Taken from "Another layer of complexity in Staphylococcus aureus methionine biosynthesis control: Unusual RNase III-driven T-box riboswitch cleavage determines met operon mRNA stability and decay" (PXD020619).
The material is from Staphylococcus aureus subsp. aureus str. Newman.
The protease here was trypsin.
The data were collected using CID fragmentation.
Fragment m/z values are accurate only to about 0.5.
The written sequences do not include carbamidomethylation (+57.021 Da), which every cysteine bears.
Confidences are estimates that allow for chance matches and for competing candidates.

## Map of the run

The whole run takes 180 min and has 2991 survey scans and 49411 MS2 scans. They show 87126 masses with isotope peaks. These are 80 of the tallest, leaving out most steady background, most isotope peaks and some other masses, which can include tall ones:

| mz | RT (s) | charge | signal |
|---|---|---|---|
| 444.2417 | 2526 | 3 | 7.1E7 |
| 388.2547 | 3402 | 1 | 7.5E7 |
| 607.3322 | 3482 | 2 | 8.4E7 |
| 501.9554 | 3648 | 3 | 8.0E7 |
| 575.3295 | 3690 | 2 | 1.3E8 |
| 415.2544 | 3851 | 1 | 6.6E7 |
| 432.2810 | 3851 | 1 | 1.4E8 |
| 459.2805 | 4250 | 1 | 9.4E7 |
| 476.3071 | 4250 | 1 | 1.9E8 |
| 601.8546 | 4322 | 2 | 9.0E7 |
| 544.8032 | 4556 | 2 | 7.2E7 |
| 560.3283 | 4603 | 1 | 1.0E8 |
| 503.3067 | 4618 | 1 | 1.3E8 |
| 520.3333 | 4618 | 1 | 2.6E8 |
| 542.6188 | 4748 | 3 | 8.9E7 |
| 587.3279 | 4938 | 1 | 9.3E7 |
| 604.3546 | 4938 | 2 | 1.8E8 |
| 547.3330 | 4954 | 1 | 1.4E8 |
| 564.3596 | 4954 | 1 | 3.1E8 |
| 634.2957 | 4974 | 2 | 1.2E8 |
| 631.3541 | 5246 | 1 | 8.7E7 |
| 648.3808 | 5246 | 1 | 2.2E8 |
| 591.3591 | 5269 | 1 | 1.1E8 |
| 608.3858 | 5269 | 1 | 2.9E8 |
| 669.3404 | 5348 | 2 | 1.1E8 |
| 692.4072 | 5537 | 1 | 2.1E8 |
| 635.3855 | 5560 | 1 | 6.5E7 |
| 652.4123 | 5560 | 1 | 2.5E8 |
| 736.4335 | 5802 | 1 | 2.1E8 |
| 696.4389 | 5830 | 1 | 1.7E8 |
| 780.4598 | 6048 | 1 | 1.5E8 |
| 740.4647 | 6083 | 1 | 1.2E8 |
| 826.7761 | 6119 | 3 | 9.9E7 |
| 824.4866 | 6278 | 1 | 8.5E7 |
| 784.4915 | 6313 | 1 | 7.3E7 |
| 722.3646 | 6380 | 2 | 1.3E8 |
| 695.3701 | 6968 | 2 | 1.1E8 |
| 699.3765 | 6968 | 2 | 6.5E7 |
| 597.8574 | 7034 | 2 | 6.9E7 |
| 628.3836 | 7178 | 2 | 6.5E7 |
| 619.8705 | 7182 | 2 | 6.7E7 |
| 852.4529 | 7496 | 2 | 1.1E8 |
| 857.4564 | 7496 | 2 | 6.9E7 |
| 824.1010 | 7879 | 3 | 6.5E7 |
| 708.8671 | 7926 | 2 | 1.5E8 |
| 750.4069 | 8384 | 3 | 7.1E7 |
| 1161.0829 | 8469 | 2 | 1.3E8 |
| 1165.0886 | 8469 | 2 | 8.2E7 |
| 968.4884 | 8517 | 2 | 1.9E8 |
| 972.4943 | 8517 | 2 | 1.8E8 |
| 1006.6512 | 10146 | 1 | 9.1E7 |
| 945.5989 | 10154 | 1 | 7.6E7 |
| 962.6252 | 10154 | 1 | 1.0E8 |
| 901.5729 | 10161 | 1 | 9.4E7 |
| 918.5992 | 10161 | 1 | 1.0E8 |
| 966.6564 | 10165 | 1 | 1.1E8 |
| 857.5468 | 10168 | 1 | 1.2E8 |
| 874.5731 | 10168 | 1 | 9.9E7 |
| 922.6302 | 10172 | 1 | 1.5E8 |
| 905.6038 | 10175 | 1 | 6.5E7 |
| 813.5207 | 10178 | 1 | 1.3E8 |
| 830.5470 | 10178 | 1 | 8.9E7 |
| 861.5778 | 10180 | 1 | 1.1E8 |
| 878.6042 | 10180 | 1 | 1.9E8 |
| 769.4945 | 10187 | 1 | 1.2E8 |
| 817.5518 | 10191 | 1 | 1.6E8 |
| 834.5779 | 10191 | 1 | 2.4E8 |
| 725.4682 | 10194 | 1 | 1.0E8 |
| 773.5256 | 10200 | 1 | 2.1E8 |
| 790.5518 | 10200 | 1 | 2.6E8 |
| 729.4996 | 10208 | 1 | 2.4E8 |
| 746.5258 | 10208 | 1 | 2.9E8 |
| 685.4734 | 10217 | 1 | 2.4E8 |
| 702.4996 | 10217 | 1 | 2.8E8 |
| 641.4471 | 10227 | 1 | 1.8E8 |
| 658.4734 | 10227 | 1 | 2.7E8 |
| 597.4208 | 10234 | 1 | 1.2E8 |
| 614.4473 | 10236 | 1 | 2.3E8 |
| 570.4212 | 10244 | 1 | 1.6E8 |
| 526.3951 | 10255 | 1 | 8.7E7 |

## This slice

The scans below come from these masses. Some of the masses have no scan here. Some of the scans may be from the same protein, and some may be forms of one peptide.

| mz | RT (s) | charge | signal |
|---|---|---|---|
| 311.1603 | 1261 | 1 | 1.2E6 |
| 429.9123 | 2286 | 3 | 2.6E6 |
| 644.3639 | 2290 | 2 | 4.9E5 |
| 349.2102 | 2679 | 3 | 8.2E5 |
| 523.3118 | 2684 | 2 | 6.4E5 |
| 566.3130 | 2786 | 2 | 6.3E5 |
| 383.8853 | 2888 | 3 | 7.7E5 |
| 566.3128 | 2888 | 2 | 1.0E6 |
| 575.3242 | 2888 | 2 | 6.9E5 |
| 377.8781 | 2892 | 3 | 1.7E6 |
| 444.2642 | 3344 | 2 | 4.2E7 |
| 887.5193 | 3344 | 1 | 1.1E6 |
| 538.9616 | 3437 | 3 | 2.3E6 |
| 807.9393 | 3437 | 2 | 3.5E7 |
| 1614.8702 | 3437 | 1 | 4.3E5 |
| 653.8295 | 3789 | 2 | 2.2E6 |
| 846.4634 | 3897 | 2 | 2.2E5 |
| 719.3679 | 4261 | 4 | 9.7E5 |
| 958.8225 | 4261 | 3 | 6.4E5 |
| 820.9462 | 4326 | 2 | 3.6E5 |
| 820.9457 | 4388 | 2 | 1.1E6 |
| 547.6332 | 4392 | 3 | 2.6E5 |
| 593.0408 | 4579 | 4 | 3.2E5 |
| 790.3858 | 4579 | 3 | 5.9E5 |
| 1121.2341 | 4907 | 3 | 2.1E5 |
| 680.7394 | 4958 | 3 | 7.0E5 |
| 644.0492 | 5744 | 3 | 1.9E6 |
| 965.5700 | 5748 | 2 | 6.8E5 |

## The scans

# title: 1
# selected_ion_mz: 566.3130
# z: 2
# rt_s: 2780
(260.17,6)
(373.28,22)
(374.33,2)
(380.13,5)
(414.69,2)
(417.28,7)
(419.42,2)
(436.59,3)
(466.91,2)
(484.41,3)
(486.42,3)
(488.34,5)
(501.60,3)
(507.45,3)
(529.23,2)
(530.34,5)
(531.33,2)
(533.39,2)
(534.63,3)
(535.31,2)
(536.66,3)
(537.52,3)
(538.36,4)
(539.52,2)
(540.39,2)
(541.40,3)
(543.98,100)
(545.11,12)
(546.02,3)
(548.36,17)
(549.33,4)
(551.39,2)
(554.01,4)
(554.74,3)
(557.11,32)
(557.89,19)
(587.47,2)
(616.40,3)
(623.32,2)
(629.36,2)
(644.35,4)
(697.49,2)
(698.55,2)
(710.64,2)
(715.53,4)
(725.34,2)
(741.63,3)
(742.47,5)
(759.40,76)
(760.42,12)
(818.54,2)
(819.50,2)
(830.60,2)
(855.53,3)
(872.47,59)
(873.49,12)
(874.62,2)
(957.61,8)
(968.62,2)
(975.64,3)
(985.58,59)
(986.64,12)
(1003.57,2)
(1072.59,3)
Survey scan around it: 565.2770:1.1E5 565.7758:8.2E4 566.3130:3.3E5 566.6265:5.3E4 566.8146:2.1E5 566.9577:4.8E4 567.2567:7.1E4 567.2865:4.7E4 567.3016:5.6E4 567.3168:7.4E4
Interpretation: RMEQVDLIK
Confidence: 99%
Labelled peaks: 373.28 -> y3, 374.33 -> y3 isotope, 417.28 -> b3, 557.11 -> p-H2O++, 587.47 -> y5, 616.40 -> a5, 644.35 -> b5, 697.49 -> y6-H2O, 715.53 -> y6, 759.40 -> b6, 760.42 -> b6 isotope, 855.53 -> b7-NH3, 872.47 -> b7, 873.49 -> b7 isotope, 968.62 -> b8-NH3, 975.64 -> y8, 985.58 -> b8, 986.64 -> b8 isotope

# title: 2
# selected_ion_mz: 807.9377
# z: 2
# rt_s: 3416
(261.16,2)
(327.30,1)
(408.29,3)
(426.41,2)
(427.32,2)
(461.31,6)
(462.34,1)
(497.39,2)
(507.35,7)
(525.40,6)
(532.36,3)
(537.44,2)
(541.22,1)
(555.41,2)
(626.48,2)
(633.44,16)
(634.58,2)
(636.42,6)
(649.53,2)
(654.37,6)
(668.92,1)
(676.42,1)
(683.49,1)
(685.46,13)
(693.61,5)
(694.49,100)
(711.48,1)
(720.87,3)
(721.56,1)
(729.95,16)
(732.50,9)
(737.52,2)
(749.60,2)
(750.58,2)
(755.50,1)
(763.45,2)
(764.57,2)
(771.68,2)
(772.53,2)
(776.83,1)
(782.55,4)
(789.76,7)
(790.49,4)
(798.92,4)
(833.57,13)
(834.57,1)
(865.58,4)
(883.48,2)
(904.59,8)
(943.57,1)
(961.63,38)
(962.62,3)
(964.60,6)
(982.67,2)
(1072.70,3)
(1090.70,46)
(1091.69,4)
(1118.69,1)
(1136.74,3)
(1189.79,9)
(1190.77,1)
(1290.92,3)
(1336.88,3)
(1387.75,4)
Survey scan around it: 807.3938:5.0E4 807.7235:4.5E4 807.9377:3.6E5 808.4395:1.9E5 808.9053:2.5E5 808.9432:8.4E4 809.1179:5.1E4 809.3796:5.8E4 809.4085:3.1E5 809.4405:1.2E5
Interpretation: VGAPTVEGATVTATVNK
Confidence: 99%
Labelled peaks: 408.29 -> b5-H2O, 461.31 -> y4, 462.34 -> y4 isotope, 497.39 -> a6, 507.35 -> b6-H2O, 525.40 -> b6, 532.36 -> y5, 633.44 -> y6, 634.58 -> y6 isotope, 636.42 -> b7-H2O, 654.37 -> b7, 685.46 -> y14-H2O++, 694.49 -> y14++, 711.48 -> b8, 729.95 -> y15++, 732.50 -> y7, 782.55 -> b9, 798.92 -> p-H2O++, 833.57 -> y8, 834.57 -> y8 isotope, 865.58 -> b10-H2O, 904.59 -> y9, 961.63 -> y10, 962.62 -> y10 isotope, 964.60 -> b11-H2O, 982.67 -> b11, 1072.70 -> y11-H2O, 1090.70 -> y11, 1091.69 -> y11 isotope, 1136.74 -> b13-H2O, 1189.79 -> y12, 1190.77 -> y12 isotope, 1336.88 -> b15-H2O, 1387.75 -> y14

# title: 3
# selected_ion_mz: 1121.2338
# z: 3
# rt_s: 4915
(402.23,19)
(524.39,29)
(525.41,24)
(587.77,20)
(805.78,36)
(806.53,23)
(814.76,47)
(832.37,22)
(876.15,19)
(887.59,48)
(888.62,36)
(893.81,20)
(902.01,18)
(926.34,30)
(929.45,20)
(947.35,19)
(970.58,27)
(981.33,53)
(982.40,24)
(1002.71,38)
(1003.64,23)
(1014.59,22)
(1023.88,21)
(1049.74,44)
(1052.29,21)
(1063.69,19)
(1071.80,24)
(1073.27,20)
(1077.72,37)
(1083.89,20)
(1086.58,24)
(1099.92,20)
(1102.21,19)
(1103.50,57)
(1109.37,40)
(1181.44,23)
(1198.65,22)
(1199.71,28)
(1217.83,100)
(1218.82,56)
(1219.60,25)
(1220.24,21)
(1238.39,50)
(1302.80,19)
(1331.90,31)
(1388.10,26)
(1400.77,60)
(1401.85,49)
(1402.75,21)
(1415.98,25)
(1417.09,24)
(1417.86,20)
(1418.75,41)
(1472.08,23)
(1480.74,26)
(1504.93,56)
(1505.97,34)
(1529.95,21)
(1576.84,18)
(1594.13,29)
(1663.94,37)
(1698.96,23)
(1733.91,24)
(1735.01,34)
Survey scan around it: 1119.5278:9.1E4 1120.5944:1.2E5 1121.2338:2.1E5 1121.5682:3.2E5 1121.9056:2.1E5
Interpretation: SETIRPELSN[+0.9840]ASDKVASASSLSQDEVKELNR
Confidence: 70%
Labelled peaks: 402.23 -> y3, 832.37 -> y15++, 887.59 -> y7, 893.81 -> y25+++ or b17++, 902.01 -> b26+++, 929.45 -> b18++, 981.33 -> y18++, 1002.71 -> y8, 1003.64 -> y8 isotope, 1063.69 -> b30+++, 1073.27 -> b21++ or y20-H2O++, 1199.71 -> b11, 1217.83 -> y10, 1238.39 -> b24++, 1302.80 -> b25++, 1472.08 -> b28-H2O++, 1480.74 -> b28++, 1504.93 -> y13, 1505.97 -> y13 isotope, 1529.95 -> b14, 1733.91 -> y16

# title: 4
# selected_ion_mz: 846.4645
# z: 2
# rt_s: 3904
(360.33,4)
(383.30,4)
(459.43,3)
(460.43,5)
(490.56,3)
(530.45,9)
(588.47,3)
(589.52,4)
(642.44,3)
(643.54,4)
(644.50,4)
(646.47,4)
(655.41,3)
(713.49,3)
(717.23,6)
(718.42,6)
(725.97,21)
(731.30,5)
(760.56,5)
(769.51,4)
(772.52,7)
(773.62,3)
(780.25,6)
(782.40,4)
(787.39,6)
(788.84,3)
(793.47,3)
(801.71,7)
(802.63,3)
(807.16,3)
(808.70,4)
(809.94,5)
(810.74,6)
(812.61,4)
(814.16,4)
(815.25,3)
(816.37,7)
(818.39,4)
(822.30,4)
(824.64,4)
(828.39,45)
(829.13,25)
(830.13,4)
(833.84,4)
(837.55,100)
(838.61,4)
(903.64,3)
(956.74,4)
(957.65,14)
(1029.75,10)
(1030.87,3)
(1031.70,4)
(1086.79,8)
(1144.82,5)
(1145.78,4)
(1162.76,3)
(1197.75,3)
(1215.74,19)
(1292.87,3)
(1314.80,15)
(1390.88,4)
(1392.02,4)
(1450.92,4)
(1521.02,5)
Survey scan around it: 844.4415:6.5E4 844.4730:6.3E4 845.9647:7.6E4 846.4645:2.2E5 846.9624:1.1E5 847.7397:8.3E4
Interpretation: QIK[+8.0142]VEEGQEIFVEK[+8.0142]
Confidence: 99%
Labelled peaks: 360.33 -> b3-H2O, 383.30 -> y3, 459.43 -> b4-H2O, 460.43 -> b4-NH3, 530.45 -> y4, 588.47 -> b5-H2O, 589.52 -> b5-NH3, 643.54 -> y5, 718.42 -> b6-NH3, 725.97 -> y12++, 772.52 -> y6, 773.62 -> y6 isotope, 837.55 -> p-H2O++, 903.64 -> b8-NH3, 957.65 -> y8, 1031.70 -> b9-H2O, 1086.79 -> y9, 1144.82 -> b10-H2O, 1162.76 -> b10, 1197.75 -> y10-H2O, 1215.74 -> y10, 1292.87 -> b11-NH3, 1314.80 -> y11, 1390.88 -> b12-H2O, 1392.02 -> b12-H2O isotope, 1450.92 -> y12

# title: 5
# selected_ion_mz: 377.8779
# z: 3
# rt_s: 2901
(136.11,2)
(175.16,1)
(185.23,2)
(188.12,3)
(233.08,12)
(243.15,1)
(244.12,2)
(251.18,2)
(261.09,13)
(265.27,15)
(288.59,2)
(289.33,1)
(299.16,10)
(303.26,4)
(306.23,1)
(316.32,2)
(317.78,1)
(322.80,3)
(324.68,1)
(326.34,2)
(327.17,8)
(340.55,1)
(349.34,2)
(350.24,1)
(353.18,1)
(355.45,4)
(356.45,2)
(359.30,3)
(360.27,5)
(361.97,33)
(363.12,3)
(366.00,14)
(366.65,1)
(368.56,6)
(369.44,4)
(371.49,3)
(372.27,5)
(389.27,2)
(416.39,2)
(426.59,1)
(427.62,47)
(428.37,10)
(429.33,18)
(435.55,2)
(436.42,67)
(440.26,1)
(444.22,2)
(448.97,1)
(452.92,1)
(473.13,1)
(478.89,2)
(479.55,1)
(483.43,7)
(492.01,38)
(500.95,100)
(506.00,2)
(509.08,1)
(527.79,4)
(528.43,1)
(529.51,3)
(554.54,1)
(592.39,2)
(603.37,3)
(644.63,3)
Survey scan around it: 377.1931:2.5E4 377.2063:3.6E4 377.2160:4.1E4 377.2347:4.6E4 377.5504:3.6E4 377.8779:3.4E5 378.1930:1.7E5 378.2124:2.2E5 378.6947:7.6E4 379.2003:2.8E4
Interpretation: MEQVDLIKR
Confidence: 99%
Labelled peaks: 233.08 -> a2, 261.09 -> b2, 265.27 -> y4++, 303.26 -> y2, 322.80 -> y5++, 389.27 -> b3, 416.39 -> y3, 436.42 -> y7++, 492.01 -> y8-H2O++, 500.95 -> y8++, 529.51 -> y4, 603.37 -> b5, 644.63 -> y5

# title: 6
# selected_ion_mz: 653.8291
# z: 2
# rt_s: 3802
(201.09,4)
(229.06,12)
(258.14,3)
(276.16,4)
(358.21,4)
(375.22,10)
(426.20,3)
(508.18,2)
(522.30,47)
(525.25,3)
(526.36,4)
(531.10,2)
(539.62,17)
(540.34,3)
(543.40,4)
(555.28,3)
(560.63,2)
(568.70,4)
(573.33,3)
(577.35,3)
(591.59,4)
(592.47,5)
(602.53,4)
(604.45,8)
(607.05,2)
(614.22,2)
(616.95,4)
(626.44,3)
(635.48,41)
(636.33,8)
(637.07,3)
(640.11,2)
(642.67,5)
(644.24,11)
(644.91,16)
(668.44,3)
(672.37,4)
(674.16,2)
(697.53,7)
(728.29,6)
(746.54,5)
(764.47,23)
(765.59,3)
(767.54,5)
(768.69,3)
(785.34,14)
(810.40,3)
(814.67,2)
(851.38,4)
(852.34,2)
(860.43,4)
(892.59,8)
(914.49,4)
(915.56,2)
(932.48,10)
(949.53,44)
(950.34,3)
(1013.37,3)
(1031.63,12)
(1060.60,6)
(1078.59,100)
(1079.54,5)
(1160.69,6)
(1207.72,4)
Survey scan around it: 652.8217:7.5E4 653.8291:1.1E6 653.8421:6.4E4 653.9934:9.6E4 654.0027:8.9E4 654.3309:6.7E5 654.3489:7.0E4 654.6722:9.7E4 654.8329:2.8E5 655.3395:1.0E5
Interpretation: VEEGQEIFVEK
Confidence: 99%
Labelled peaks: 201.09 -> a2, 229.06 -> b2, 258.14 -> y2-H2O, 276.16 -> y2, 375.22 -> y3, 522.30 -> y4, 525.25 -> b5-H2O, 526.36 -> b5-NH3, 539.62 -> y9++, 543.40 -> b5, 635.48 -> y5, 636.33 -> y5 isotope, 644.91 -> p-H2O++, 672.37 -> b6, 746.54 -> y6-H2O, 764.47 -> y6, 765.59 -> y6 isotope, 767.54 -> b7-H2O, 768.69 -> b7-H2O isotope, 785.34 -> b7, 892.59 -> y7, 914.49 -> b8-H2O, 932.48 -> b8, 949.53 -> y8, 950.34 -> y8 isotope, 1031.63 -> b9, 1060.60 -> y9-H2O, 1078.59 -> y9, 1079.54 -> y9 isotope, 1160.69 -> b10, 1207.72 -> y10

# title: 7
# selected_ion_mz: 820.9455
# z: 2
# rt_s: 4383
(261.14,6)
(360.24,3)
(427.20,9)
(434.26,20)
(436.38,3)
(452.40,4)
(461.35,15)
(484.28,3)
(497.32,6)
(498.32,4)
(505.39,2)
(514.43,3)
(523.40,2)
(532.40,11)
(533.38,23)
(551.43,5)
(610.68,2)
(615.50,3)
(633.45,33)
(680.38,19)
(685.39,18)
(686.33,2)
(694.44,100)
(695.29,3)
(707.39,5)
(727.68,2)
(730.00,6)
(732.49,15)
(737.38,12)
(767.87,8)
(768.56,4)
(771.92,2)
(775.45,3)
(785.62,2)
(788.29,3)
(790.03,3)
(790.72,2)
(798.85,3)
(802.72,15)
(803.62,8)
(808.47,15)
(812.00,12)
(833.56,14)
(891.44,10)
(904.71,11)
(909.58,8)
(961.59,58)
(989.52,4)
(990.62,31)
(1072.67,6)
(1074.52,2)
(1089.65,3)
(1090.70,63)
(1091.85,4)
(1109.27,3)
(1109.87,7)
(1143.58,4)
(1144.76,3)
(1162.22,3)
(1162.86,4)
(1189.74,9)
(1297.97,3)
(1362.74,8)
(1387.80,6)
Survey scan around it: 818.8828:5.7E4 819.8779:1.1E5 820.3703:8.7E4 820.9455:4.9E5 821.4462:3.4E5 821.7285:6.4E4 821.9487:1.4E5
Compared with scan 2, this peptide measures about 26.02 Da heavier. Recurring here: scan 2's y8, y9, y10, y11, y12, y14, y14++ and y15++. Shifted by that mass: that scan's b6 to 551.43, b7 to 680.38, b8 to 737.38, b9 to 808.47.
Interpretation: [+26.0157]-VGAPTVEGATVTATVNK
Confidence: 85%
Labelled peaks: 261.14 -> y2, 360.24 -> y3, 434.26 -> b5-H2O, 452.40 -> b5, 461.35 -> y4, 514.43 -> y5-H2O, 523.40 -> a6, 532.40 -> y5, 533.38 -> b6-H2O, 551.43 -> b6, 615.50 -> y6-H2O, 633.45 -> y6, 680.38 -> b7, 685.39 -> y14-H2O++, 694.44 -> y14++, 730.00 -> y15++, 732.49 -> y7, 737.38 -> b8, 808.47 -> b9, 812.00 -> p-H2O++, 833.56 -> y8, 891.44 -> b10-H2O, 904.71 -> y9, 909.58 -> b10, 961.59 -> y10, 990.62 -> b11-H2O, 1072.67 -> y11-H2O, 1090.70 -> y11, 1091.85 -> y11 isotope, 1189.74 -> y12, 1362.74 -> b15-H2O, 1387.80 -> y14

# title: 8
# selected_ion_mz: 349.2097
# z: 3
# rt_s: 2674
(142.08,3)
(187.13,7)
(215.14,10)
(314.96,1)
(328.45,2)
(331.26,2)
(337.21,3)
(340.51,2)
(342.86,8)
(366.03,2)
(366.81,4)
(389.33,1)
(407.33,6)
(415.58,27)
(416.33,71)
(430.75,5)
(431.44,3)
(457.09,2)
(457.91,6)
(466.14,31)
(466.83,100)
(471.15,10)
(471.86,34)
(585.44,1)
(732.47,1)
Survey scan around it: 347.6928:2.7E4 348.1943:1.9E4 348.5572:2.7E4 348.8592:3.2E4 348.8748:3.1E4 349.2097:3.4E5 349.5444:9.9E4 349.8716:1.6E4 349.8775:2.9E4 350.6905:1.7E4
Interpretation: ITVFTYK[+8.0142]R[+10.0083]
Confidence: 99%
Labelled peaks: 187.13 -> a2, 215.14 -> b2, 366.81 -> y5++, 407.33 -> y6-H2O++, 416.33 -> y6++, 431.44 -> b7++, 457.91 -> y7-H2O++, 466.83 -> y7++, 585.44 -> y4, 732.47 -> y5

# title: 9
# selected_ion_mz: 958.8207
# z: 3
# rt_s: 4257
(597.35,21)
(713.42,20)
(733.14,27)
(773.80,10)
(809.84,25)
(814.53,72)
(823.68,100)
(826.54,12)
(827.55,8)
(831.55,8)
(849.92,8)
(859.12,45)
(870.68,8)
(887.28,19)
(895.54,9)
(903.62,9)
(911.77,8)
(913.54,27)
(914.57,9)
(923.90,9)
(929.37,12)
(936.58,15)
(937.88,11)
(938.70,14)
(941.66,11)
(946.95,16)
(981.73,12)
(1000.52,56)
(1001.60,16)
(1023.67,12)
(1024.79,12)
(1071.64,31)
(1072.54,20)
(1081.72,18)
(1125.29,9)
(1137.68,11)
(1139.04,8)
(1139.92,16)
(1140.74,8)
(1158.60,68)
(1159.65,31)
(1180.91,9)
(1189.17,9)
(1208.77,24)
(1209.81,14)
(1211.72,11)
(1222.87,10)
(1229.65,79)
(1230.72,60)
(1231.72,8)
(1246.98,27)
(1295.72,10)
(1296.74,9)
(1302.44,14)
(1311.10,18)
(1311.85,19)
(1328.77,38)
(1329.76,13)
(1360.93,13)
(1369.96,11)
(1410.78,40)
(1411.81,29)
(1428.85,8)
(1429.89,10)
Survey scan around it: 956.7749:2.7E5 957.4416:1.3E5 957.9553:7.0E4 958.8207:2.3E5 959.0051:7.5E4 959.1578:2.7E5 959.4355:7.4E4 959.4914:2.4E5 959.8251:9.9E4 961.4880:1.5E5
Interpretation: SETIR[+10.0083]PELSNASDK[+8.0142]VASASSLSQDEVK[+8.0142]
Confidence: 99%
Labelled peaks: 597.35 -> b5, 713.42 -> y6, 733.14 -> y14++, 814.53 -> b15-H2O++, 823.68 -> b15++, 826.54 -> y7, 827.55 -> y7 isotope, 859.12 -> b16++, 895.54 -> y8-H2O, 913.54 -> y8, 914.57 -> y8 isotope, 936.58 -> b8, 981.73 -> b19++, 1000.52 -> y9, 1001.60 -> y9 isotope, 1023.67 -> b9, 1071.64 -> y10, 1072.54 -> y10 isotope, 1081.72 -> b21++, 1125.29 -> b22++, 1137.68 -> b10, 1139.92 -> y22++, 1158.60 -> y11, 1159.65 -> y11 isotope, 1189.17 -> b23++, 1208.77 -> b11, 1209.81 -> b11 isotope, 1222.87 -> y23++, 1229.65 -> y12, 1230.72 -> y12 isotope, 1246.98 -> b24++, 1295.72 -> b12, 1296.74 -> b12 isotope, 1328.77 -> y13, 1360.93 -> b26++, 1410.78 -> b13, 1411.81 -> b13 isotope

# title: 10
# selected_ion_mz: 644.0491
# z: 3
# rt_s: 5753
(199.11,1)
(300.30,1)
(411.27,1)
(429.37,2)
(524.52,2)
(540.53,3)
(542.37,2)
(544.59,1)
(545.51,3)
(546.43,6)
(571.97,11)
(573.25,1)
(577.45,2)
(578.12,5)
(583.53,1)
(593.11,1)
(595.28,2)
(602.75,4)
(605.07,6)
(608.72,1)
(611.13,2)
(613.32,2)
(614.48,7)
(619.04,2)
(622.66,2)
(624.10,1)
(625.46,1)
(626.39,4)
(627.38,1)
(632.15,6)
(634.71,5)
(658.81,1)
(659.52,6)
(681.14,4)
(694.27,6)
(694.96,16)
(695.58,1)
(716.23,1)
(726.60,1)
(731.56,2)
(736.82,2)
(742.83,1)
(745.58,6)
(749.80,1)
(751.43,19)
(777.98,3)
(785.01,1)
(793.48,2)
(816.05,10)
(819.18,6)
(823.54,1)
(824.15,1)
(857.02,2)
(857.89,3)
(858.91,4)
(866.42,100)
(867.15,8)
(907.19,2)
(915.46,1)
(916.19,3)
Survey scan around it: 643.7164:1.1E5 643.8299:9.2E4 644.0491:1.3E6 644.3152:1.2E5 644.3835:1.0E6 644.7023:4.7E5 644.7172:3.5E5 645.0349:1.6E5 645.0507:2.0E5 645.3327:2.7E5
Interpretation: VVTELALDTGTVSPLLK[+8.0142]R[+10.0083]
Confidence: 99%
Labelled peaks: 545.51 -> y10++, 571.97 -> y16-H2O+++, 626.39 -> y5-H2O, 627.38 -> y5-H2O isotope, 659.52 -> y12++, 694.96 -> y13++, 751.43 -> y14++, 816.05 -> y15++, 866.42 -> y16++, 916.19 -> y17++

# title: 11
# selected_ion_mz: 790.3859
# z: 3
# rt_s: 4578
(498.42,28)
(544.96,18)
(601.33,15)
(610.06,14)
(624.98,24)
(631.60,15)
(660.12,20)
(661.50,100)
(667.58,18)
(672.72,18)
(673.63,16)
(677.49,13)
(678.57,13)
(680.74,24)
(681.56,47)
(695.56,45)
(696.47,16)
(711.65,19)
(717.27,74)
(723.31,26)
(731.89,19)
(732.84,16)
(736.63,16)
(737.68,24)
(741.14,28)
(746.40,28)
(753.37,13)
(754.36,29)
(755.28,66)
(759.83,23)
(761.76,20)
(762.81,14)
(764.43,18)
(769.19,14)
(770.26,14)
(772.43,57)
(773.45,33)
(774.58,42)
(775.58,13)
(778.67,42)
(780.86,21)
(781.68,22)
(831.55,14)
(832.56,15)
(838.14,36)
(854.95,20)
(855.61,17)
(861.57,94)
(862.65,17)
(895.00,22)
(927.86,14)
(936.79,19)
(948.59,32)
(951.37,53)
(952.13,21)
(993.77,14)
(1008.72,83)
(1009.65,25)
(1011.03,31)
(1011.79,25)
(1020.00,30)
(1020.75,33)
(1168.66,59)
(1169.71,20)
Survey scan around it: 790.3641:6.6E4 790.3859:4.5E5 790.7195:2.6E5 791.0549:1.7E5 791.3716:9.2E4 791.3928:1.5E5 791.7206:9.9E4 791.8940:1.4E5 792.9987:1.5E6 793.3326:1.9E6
Interpretation: SDQHNLK[+8.0142]EQLCFSLYNAQR[+10.0083]
Confidence: 99%
Labelled peaks: 498.42 -> y4, 544.96 -> b9++, 661.50 -> y5, 677.49 -> b6-H2O, 681.56 -> b11++, 695.56 -> b6, 696.47 -> b6 isotope, 755.28 -> b12++, 774.58 -> y6, 775.58 -> y6 isotope, 831.55 -> b7, 838.14 -> y13++, 861.57 -> y7, 862.65 -> y7 isotope, 936.79 -> b15++, 993.77 -> b16++, 1008.72 -> y8, 1009.65 -> y8 isotope, 1168.66 -> y9, 1169.71 -> y9 isotope

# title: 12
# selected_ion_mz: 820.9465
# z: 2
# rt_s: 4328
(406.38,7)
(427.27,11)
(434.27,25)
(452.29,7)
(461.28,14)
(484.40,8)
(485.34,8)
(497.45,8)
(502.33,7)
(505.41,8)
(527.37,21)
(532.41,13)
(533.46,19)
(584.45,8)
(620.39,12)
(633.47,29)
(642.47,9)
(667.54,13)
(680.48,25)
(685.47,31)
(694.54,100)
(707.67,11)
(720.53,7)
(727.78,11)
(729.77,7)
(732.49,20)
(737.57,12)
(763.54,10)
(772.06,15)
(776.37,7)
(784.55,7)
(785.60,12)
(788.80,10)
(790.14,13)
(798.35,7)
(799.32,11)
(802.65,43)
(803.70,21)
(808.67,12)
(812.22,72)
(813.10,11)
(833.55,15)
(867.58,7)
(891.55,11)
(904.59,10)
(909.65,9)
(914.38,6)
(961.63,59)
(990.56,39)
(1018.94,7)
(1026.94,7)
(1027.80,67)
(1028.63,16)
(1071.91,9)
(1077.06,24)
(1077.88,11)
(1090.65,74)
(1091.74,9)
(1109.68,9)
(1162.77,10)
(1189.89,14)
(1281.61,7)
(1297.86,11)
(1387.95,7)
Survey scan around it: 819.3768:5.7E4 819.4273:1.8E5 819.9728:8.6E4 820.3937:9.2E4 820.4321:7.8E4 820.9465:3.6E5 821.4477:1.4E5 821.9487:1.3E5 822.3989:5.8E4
The same precursor as scan 7. Recurring here: scan 7's y6, y7, y8, y9, y10, y11, y14 and y14++.
Interpretation: [+26.0157]-VGAPTVEGATVTATVNK
Confidence: 85%
Labelled peaks: 434.27 -> b5-H2O, 452.29 -> b5, 461.28 -> y4, 532.41 -> y5, 533.46 -> b6-H2O, 633.47 -> y6, 680.48 -> b7, 685.47 -> y14-H2O++, 694.54 -> y14++, 732.49 -> y7, 737.57 -> b8, 812.22 -> p-H2O++, 833.55 -> y8, 891.55 -> b10-H2O, 904.59 -> y9, 909.65 -> b10, 961.63 -> y10, 990.56 -> b11-H2O, 1090.65 -> y11, 1091.74 -> y11 isotope, 1109.68 -> b12, 1162.77 -> b13-H2O, 1281.61 -> b14, 1387.95 -> y14

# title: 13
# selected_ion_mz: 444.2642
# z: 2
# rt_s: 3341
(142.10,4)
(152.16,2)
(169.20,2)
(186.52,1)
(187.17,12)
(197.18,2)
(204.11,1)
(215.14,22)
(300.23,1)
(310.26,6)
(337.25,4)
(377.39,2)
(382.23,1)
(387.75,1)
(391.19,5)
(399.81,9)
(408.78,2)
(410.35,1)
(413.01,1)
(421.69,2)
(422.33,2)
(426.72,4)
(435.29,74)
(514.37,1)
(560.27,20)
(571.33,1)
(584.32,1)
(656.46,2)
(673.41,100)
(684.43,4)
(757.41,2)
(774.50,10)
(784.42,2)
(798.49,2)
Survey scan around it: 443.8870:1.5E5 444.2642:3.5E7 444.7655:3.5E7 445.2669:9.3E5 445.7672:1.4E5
Interpretation: LTIDKINA
Confidence: 99%
Labelled peaks: 187.17 -> a2, 204.11 -> y2, 215.14 -> b2, 310.26 -> b3-H2O, 337.25 -> y6++, 399.81 -> b7++, 435.29 -> p-H2O++, 560.27 -> y5, 571.33 -> b5, 673.41 -> y6, 684.43 -> b6, 757.41 -> y7-NH3, 774.50 -> y7, 798.49 -> b7

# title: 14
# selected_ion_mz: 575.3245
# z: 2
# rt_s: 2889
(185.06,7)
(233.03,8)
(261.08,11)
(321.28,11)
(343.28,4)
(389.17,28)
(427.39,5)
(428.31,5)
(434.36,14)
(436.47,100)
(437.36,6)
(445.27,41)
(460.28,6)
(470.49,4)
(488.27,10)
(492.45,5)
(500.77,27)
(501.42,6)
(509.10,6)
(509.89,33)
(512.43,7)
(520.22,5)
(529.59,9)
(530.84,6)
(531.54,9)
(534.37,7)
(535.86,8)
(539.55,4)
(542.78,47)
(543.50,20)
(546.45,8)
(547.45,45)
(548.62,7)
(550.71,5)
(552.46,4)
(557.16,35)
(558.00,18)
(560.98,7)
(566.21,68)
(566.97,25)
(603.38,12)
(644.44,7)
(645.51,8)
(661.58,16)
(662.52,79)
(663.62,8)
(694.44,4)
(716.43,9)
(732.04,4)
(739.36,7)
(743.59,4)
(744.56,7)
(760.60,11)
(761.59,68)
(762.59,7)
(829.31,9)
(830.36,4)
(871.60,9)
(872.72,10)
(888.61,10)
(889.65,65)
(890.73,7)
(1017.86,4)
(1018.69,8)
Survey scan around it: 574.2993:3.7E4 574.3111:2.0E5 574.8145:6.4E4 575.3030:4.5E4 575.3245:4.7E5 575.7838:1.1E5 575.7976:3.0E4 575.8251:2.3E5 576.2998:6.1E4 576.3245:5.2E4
Compared with scan 5, this peptide measures about 18.02 Da heavier. Recurring here: that scan's b2, b3 and b5. Moved by the same mass, divided by the ion's charge: scan 5's y2 to 321.28, y3 to 434.36, y4 to 547.45, y5 to 662.52, y7++ to 445.27.
Interpretation: MEQVDLIK[+8.0142]R[+10.0083]
Confidence: 99%
Labelled peaks: 185.06 -> y1, 233.03 -> a2, 261.08 -> b2, 321.28 -> y2, 389.17 -> b3, 434.36 -> y3, 436.47 -> y7-H2O++, 445.27 -> y7++, 460.28 -> a4, 488.27 -> b4, 509.89 -> y8++, 547.45 -> y4, 548.62 -> y4 isotope, 566.21 -> p-H2O++, 603.38 -> b5, 644.44 -> y5-H2O, 645.51 -> y5-NH3, 662.52 -> y5, 663.62 -> y5 isotope, 716.43 -> b6, 743.59 -> y6-H2O, 744.56 -> y6-NH3, 761.59 -> y6, 762.59 -> y6 isotope, 829.31 -> b7, 830.36 -> b7 isotope, 871.60 -> y7-H2O, 889.65 -> y7, 890.73 -> y7 isotope, 1018.69 -> y8

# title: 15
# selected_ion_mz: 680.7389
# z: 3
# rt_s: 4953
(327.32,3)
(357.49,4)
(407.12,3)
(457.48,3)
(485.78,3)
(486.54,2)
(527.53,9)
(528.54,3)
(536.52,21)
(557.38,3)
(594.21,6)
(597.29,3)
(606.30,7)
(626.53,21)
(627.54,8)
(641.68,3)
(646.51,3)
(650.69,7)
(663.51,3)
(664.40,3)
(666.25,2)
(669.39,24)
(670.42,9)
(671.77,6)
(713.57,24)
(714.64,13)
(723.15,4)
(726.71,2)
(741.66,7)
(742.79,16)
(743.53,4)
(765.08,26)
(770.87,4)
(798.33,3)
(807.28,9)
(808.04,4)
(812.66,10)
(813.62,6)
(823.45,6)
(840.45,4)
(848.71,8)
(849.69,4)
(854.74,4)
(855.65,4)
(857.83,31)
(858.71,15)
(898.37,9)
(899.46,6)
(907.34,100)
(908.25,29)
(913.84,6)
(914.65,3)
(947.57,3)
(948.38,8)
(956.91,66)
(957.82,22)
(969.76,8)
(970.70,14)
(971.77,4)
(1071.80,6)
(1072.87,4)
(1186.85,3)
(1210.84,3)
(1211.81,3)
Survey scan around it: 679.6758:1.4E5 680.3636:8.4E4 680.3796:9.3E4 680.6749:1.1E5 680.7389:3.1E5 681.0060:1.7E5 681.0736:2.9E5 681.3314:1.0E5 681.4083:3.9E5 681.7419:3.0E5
Interpretation: KVVTELALDTGTVSPLLKR
Confidence: 99%
Labelled peaks: 327.32 -> b3, 536.52 -> y10++, 557.38 -> b5, 626.53 -> y5, 627.54 -> y5 isotope, 650.69 -> y12++, 713.57 -> y6, 714.64 -> y6 isotope, 741.66 -> b7, 742.79 -> y14++, 807.28 -> y15++, 812.66 -> y7, 813.62 -> y7 isotope, 854.74 -> b8, 857.83 -> y16++, 907.34 -> y17++, 956.91 -> y18++, 969.76 -> b9, 970.70 -> y9, 971.77 -> y9 isotope, 1071.80 -> y10, 1072.87 -> y10 isotope, 1186.85 -> y11

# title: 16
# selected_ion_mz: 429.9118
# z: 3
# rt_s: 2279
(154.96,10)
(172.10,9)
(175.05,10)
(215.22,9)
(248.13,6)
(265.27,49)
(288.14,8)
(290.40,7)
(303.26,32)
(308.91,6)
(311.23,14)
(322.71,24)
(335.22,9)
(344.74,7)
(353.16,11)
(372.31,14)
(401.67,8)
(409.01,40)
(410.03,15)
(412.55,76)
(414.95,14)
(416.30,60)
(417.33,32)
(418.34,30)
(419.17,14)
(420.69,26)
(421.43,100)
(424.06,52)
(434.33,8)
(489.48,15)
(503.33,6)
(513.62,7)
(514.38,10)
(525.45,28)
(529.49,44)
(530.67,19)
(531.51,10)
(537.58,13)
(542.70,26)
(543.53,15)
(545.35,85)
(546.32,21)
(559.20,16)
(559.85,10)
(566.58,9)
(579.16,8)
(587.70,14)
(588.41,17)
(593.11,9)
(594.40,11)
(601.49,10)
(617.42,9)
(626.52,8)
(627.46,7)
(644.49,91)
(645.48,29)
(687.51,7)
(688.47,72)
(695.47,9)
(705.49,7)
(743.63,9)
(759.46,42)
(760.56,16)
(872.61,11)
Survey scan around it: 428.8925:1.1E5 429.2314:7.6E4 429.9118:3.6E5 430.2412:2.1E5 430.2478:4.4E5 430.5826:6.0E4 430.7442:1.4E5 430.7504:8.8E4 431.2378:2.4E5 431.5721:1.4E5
Compared with scan 5, this peptide measures about 156.10 Da heavier. Shared peaks include scan 5's y2, y3, y4, y4++ and y5. Shifted by that mass: scan 5's b3 to 545.35 (b4 here), b5 to 759.46 (b6 here).
Interpretation: RMEQVDLIKR
Confidence: 99%
Labelled peaks: 265.27 -> y4++, 303.26 -> y2, 322.71 -> b5++ or y5++, 416.30 -> y3, 424.06 -> p-H2O+++, 529.49 -> y4, 530.67 -> y4 isotope, 545.35 -> b4, 546.32 -> b4 isotope, 566.58 -> y9++, 644.49 -> y5, 645.48 -> y5 isotope, 743.63 -> y6, 759.46 -> b6, 760.56 -> b6 isotope, 872.61 -> b7

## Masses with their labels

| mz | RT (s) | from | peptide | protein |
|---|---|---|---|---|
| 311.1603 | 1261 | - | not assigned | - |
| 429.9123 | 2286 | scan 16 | RMEQVDLIKR | mgrA |
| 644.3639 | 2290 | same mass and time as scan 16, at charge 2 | RMEQVDLIKR | mgrA |
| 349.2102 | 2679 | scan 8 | ITVFTYK[+8.0142]R[+10.0083] | rplU |
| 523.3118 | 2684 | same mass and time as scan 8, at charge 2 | ITVFTYK[+8.0142]R[+10.0083] | rplU |
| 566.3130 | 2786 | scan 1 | RMEQVDLIK | mgrA |
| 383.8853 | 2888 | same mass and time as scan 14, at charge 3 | MEQVDLIK[+8.0142]R[+10.0083] | mgrA |
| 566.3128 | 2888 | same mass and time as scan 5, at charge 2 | MEQVDLIKR | mgrA |
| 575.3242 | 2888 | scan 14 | MEQVDLIK[+8.0142]R[+10.0083] | mgrA |
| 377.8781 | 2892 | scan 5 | MEQVDLIKR | mgrA |
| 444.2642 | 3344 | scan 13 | LTIDKINA | rplU |
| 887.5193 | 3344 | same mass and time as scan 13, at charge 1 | LTIDKINA | rplU |
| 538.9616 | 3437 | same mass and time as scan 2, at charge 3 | VGAPTVEGATVTATVNK | rplU |
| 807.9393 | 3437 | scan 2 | VGAPTVEGATVTATVNK | rplU |
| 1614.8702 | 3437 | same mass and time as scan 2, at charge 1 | VGAPTVEGATVTATVNK | rplU |
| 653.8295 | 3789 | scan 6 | VEEGQEIFVEK | rplU |
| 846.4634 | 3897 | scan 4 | QIK[+8.0142]VEEGQEIFVEK[+8.0142] | rplU |
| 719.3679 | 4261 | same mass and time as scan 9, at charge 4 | SETIR[+10.0083]PELSNASDK[+8.0142]VASASSLSQDEVK[+8.0142] | mgrA |
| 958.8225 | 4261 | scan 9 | SETIR[+10.0083]PELSNASDK[+8.0142]VASASSLSQDEVK[+8.0142] | mgrA |
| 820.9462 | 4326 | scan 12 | [+26.0157]-VGAPTVEGATVTATVNK | rplU |
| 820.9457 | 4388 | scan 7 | [+26.0157]-VGAPTVEGATVTATVNK | rplU |
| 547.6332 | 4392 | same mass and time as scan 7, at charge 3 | [+26.0157]-VGAPTVEGATVTATVNK | rplU |
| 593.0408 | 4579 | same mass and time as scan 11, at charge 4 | SDQHNLK[+8.0142]EQLCFSLYNAQR[+10.0083] | mgrA |
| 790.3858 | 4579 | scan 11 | SDQHNLK[+8.0142]EQLCFSLYNAQR[+10.0083] | mgrA |
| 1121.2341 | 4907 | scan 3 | SETIRPELSN[+0.9840]ASDKVASASSLSQDEVKELNR (uncertain) | mgrA, if the peptide is right |
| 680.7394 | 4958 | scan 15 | KVVTELALDTGTVSPLLKR | mgrA |
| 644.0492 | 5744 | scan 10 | VVTELALDTGTVSPLLK[+8.0142]R[+10.0083] | mgrA |
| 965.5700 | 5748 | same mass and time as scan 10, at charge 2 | VVTELALDTGTVSPLLK[+8.0142]R[+10.0083] | mgrA |

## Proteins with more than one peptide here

- Scans 1, 5, 9, 10, 11, 14, 15 and 16: 7 peptides of HTH-type transcriptional regulator MgrA (mgrA, P0C1S0). These scans cover residues 2-20, 57-84 and 102-128 of its 147 residues. Scan 3 may belong here too.
- Scans 2, 4, 6, 7, 8, 12 and 13: 5 peptides of Large ribosomal subunit protein bL21 (rplU, A6QHI9). These scans cover residues 11-24, 48-64, 71-78 and 95-102 of its 102 residues.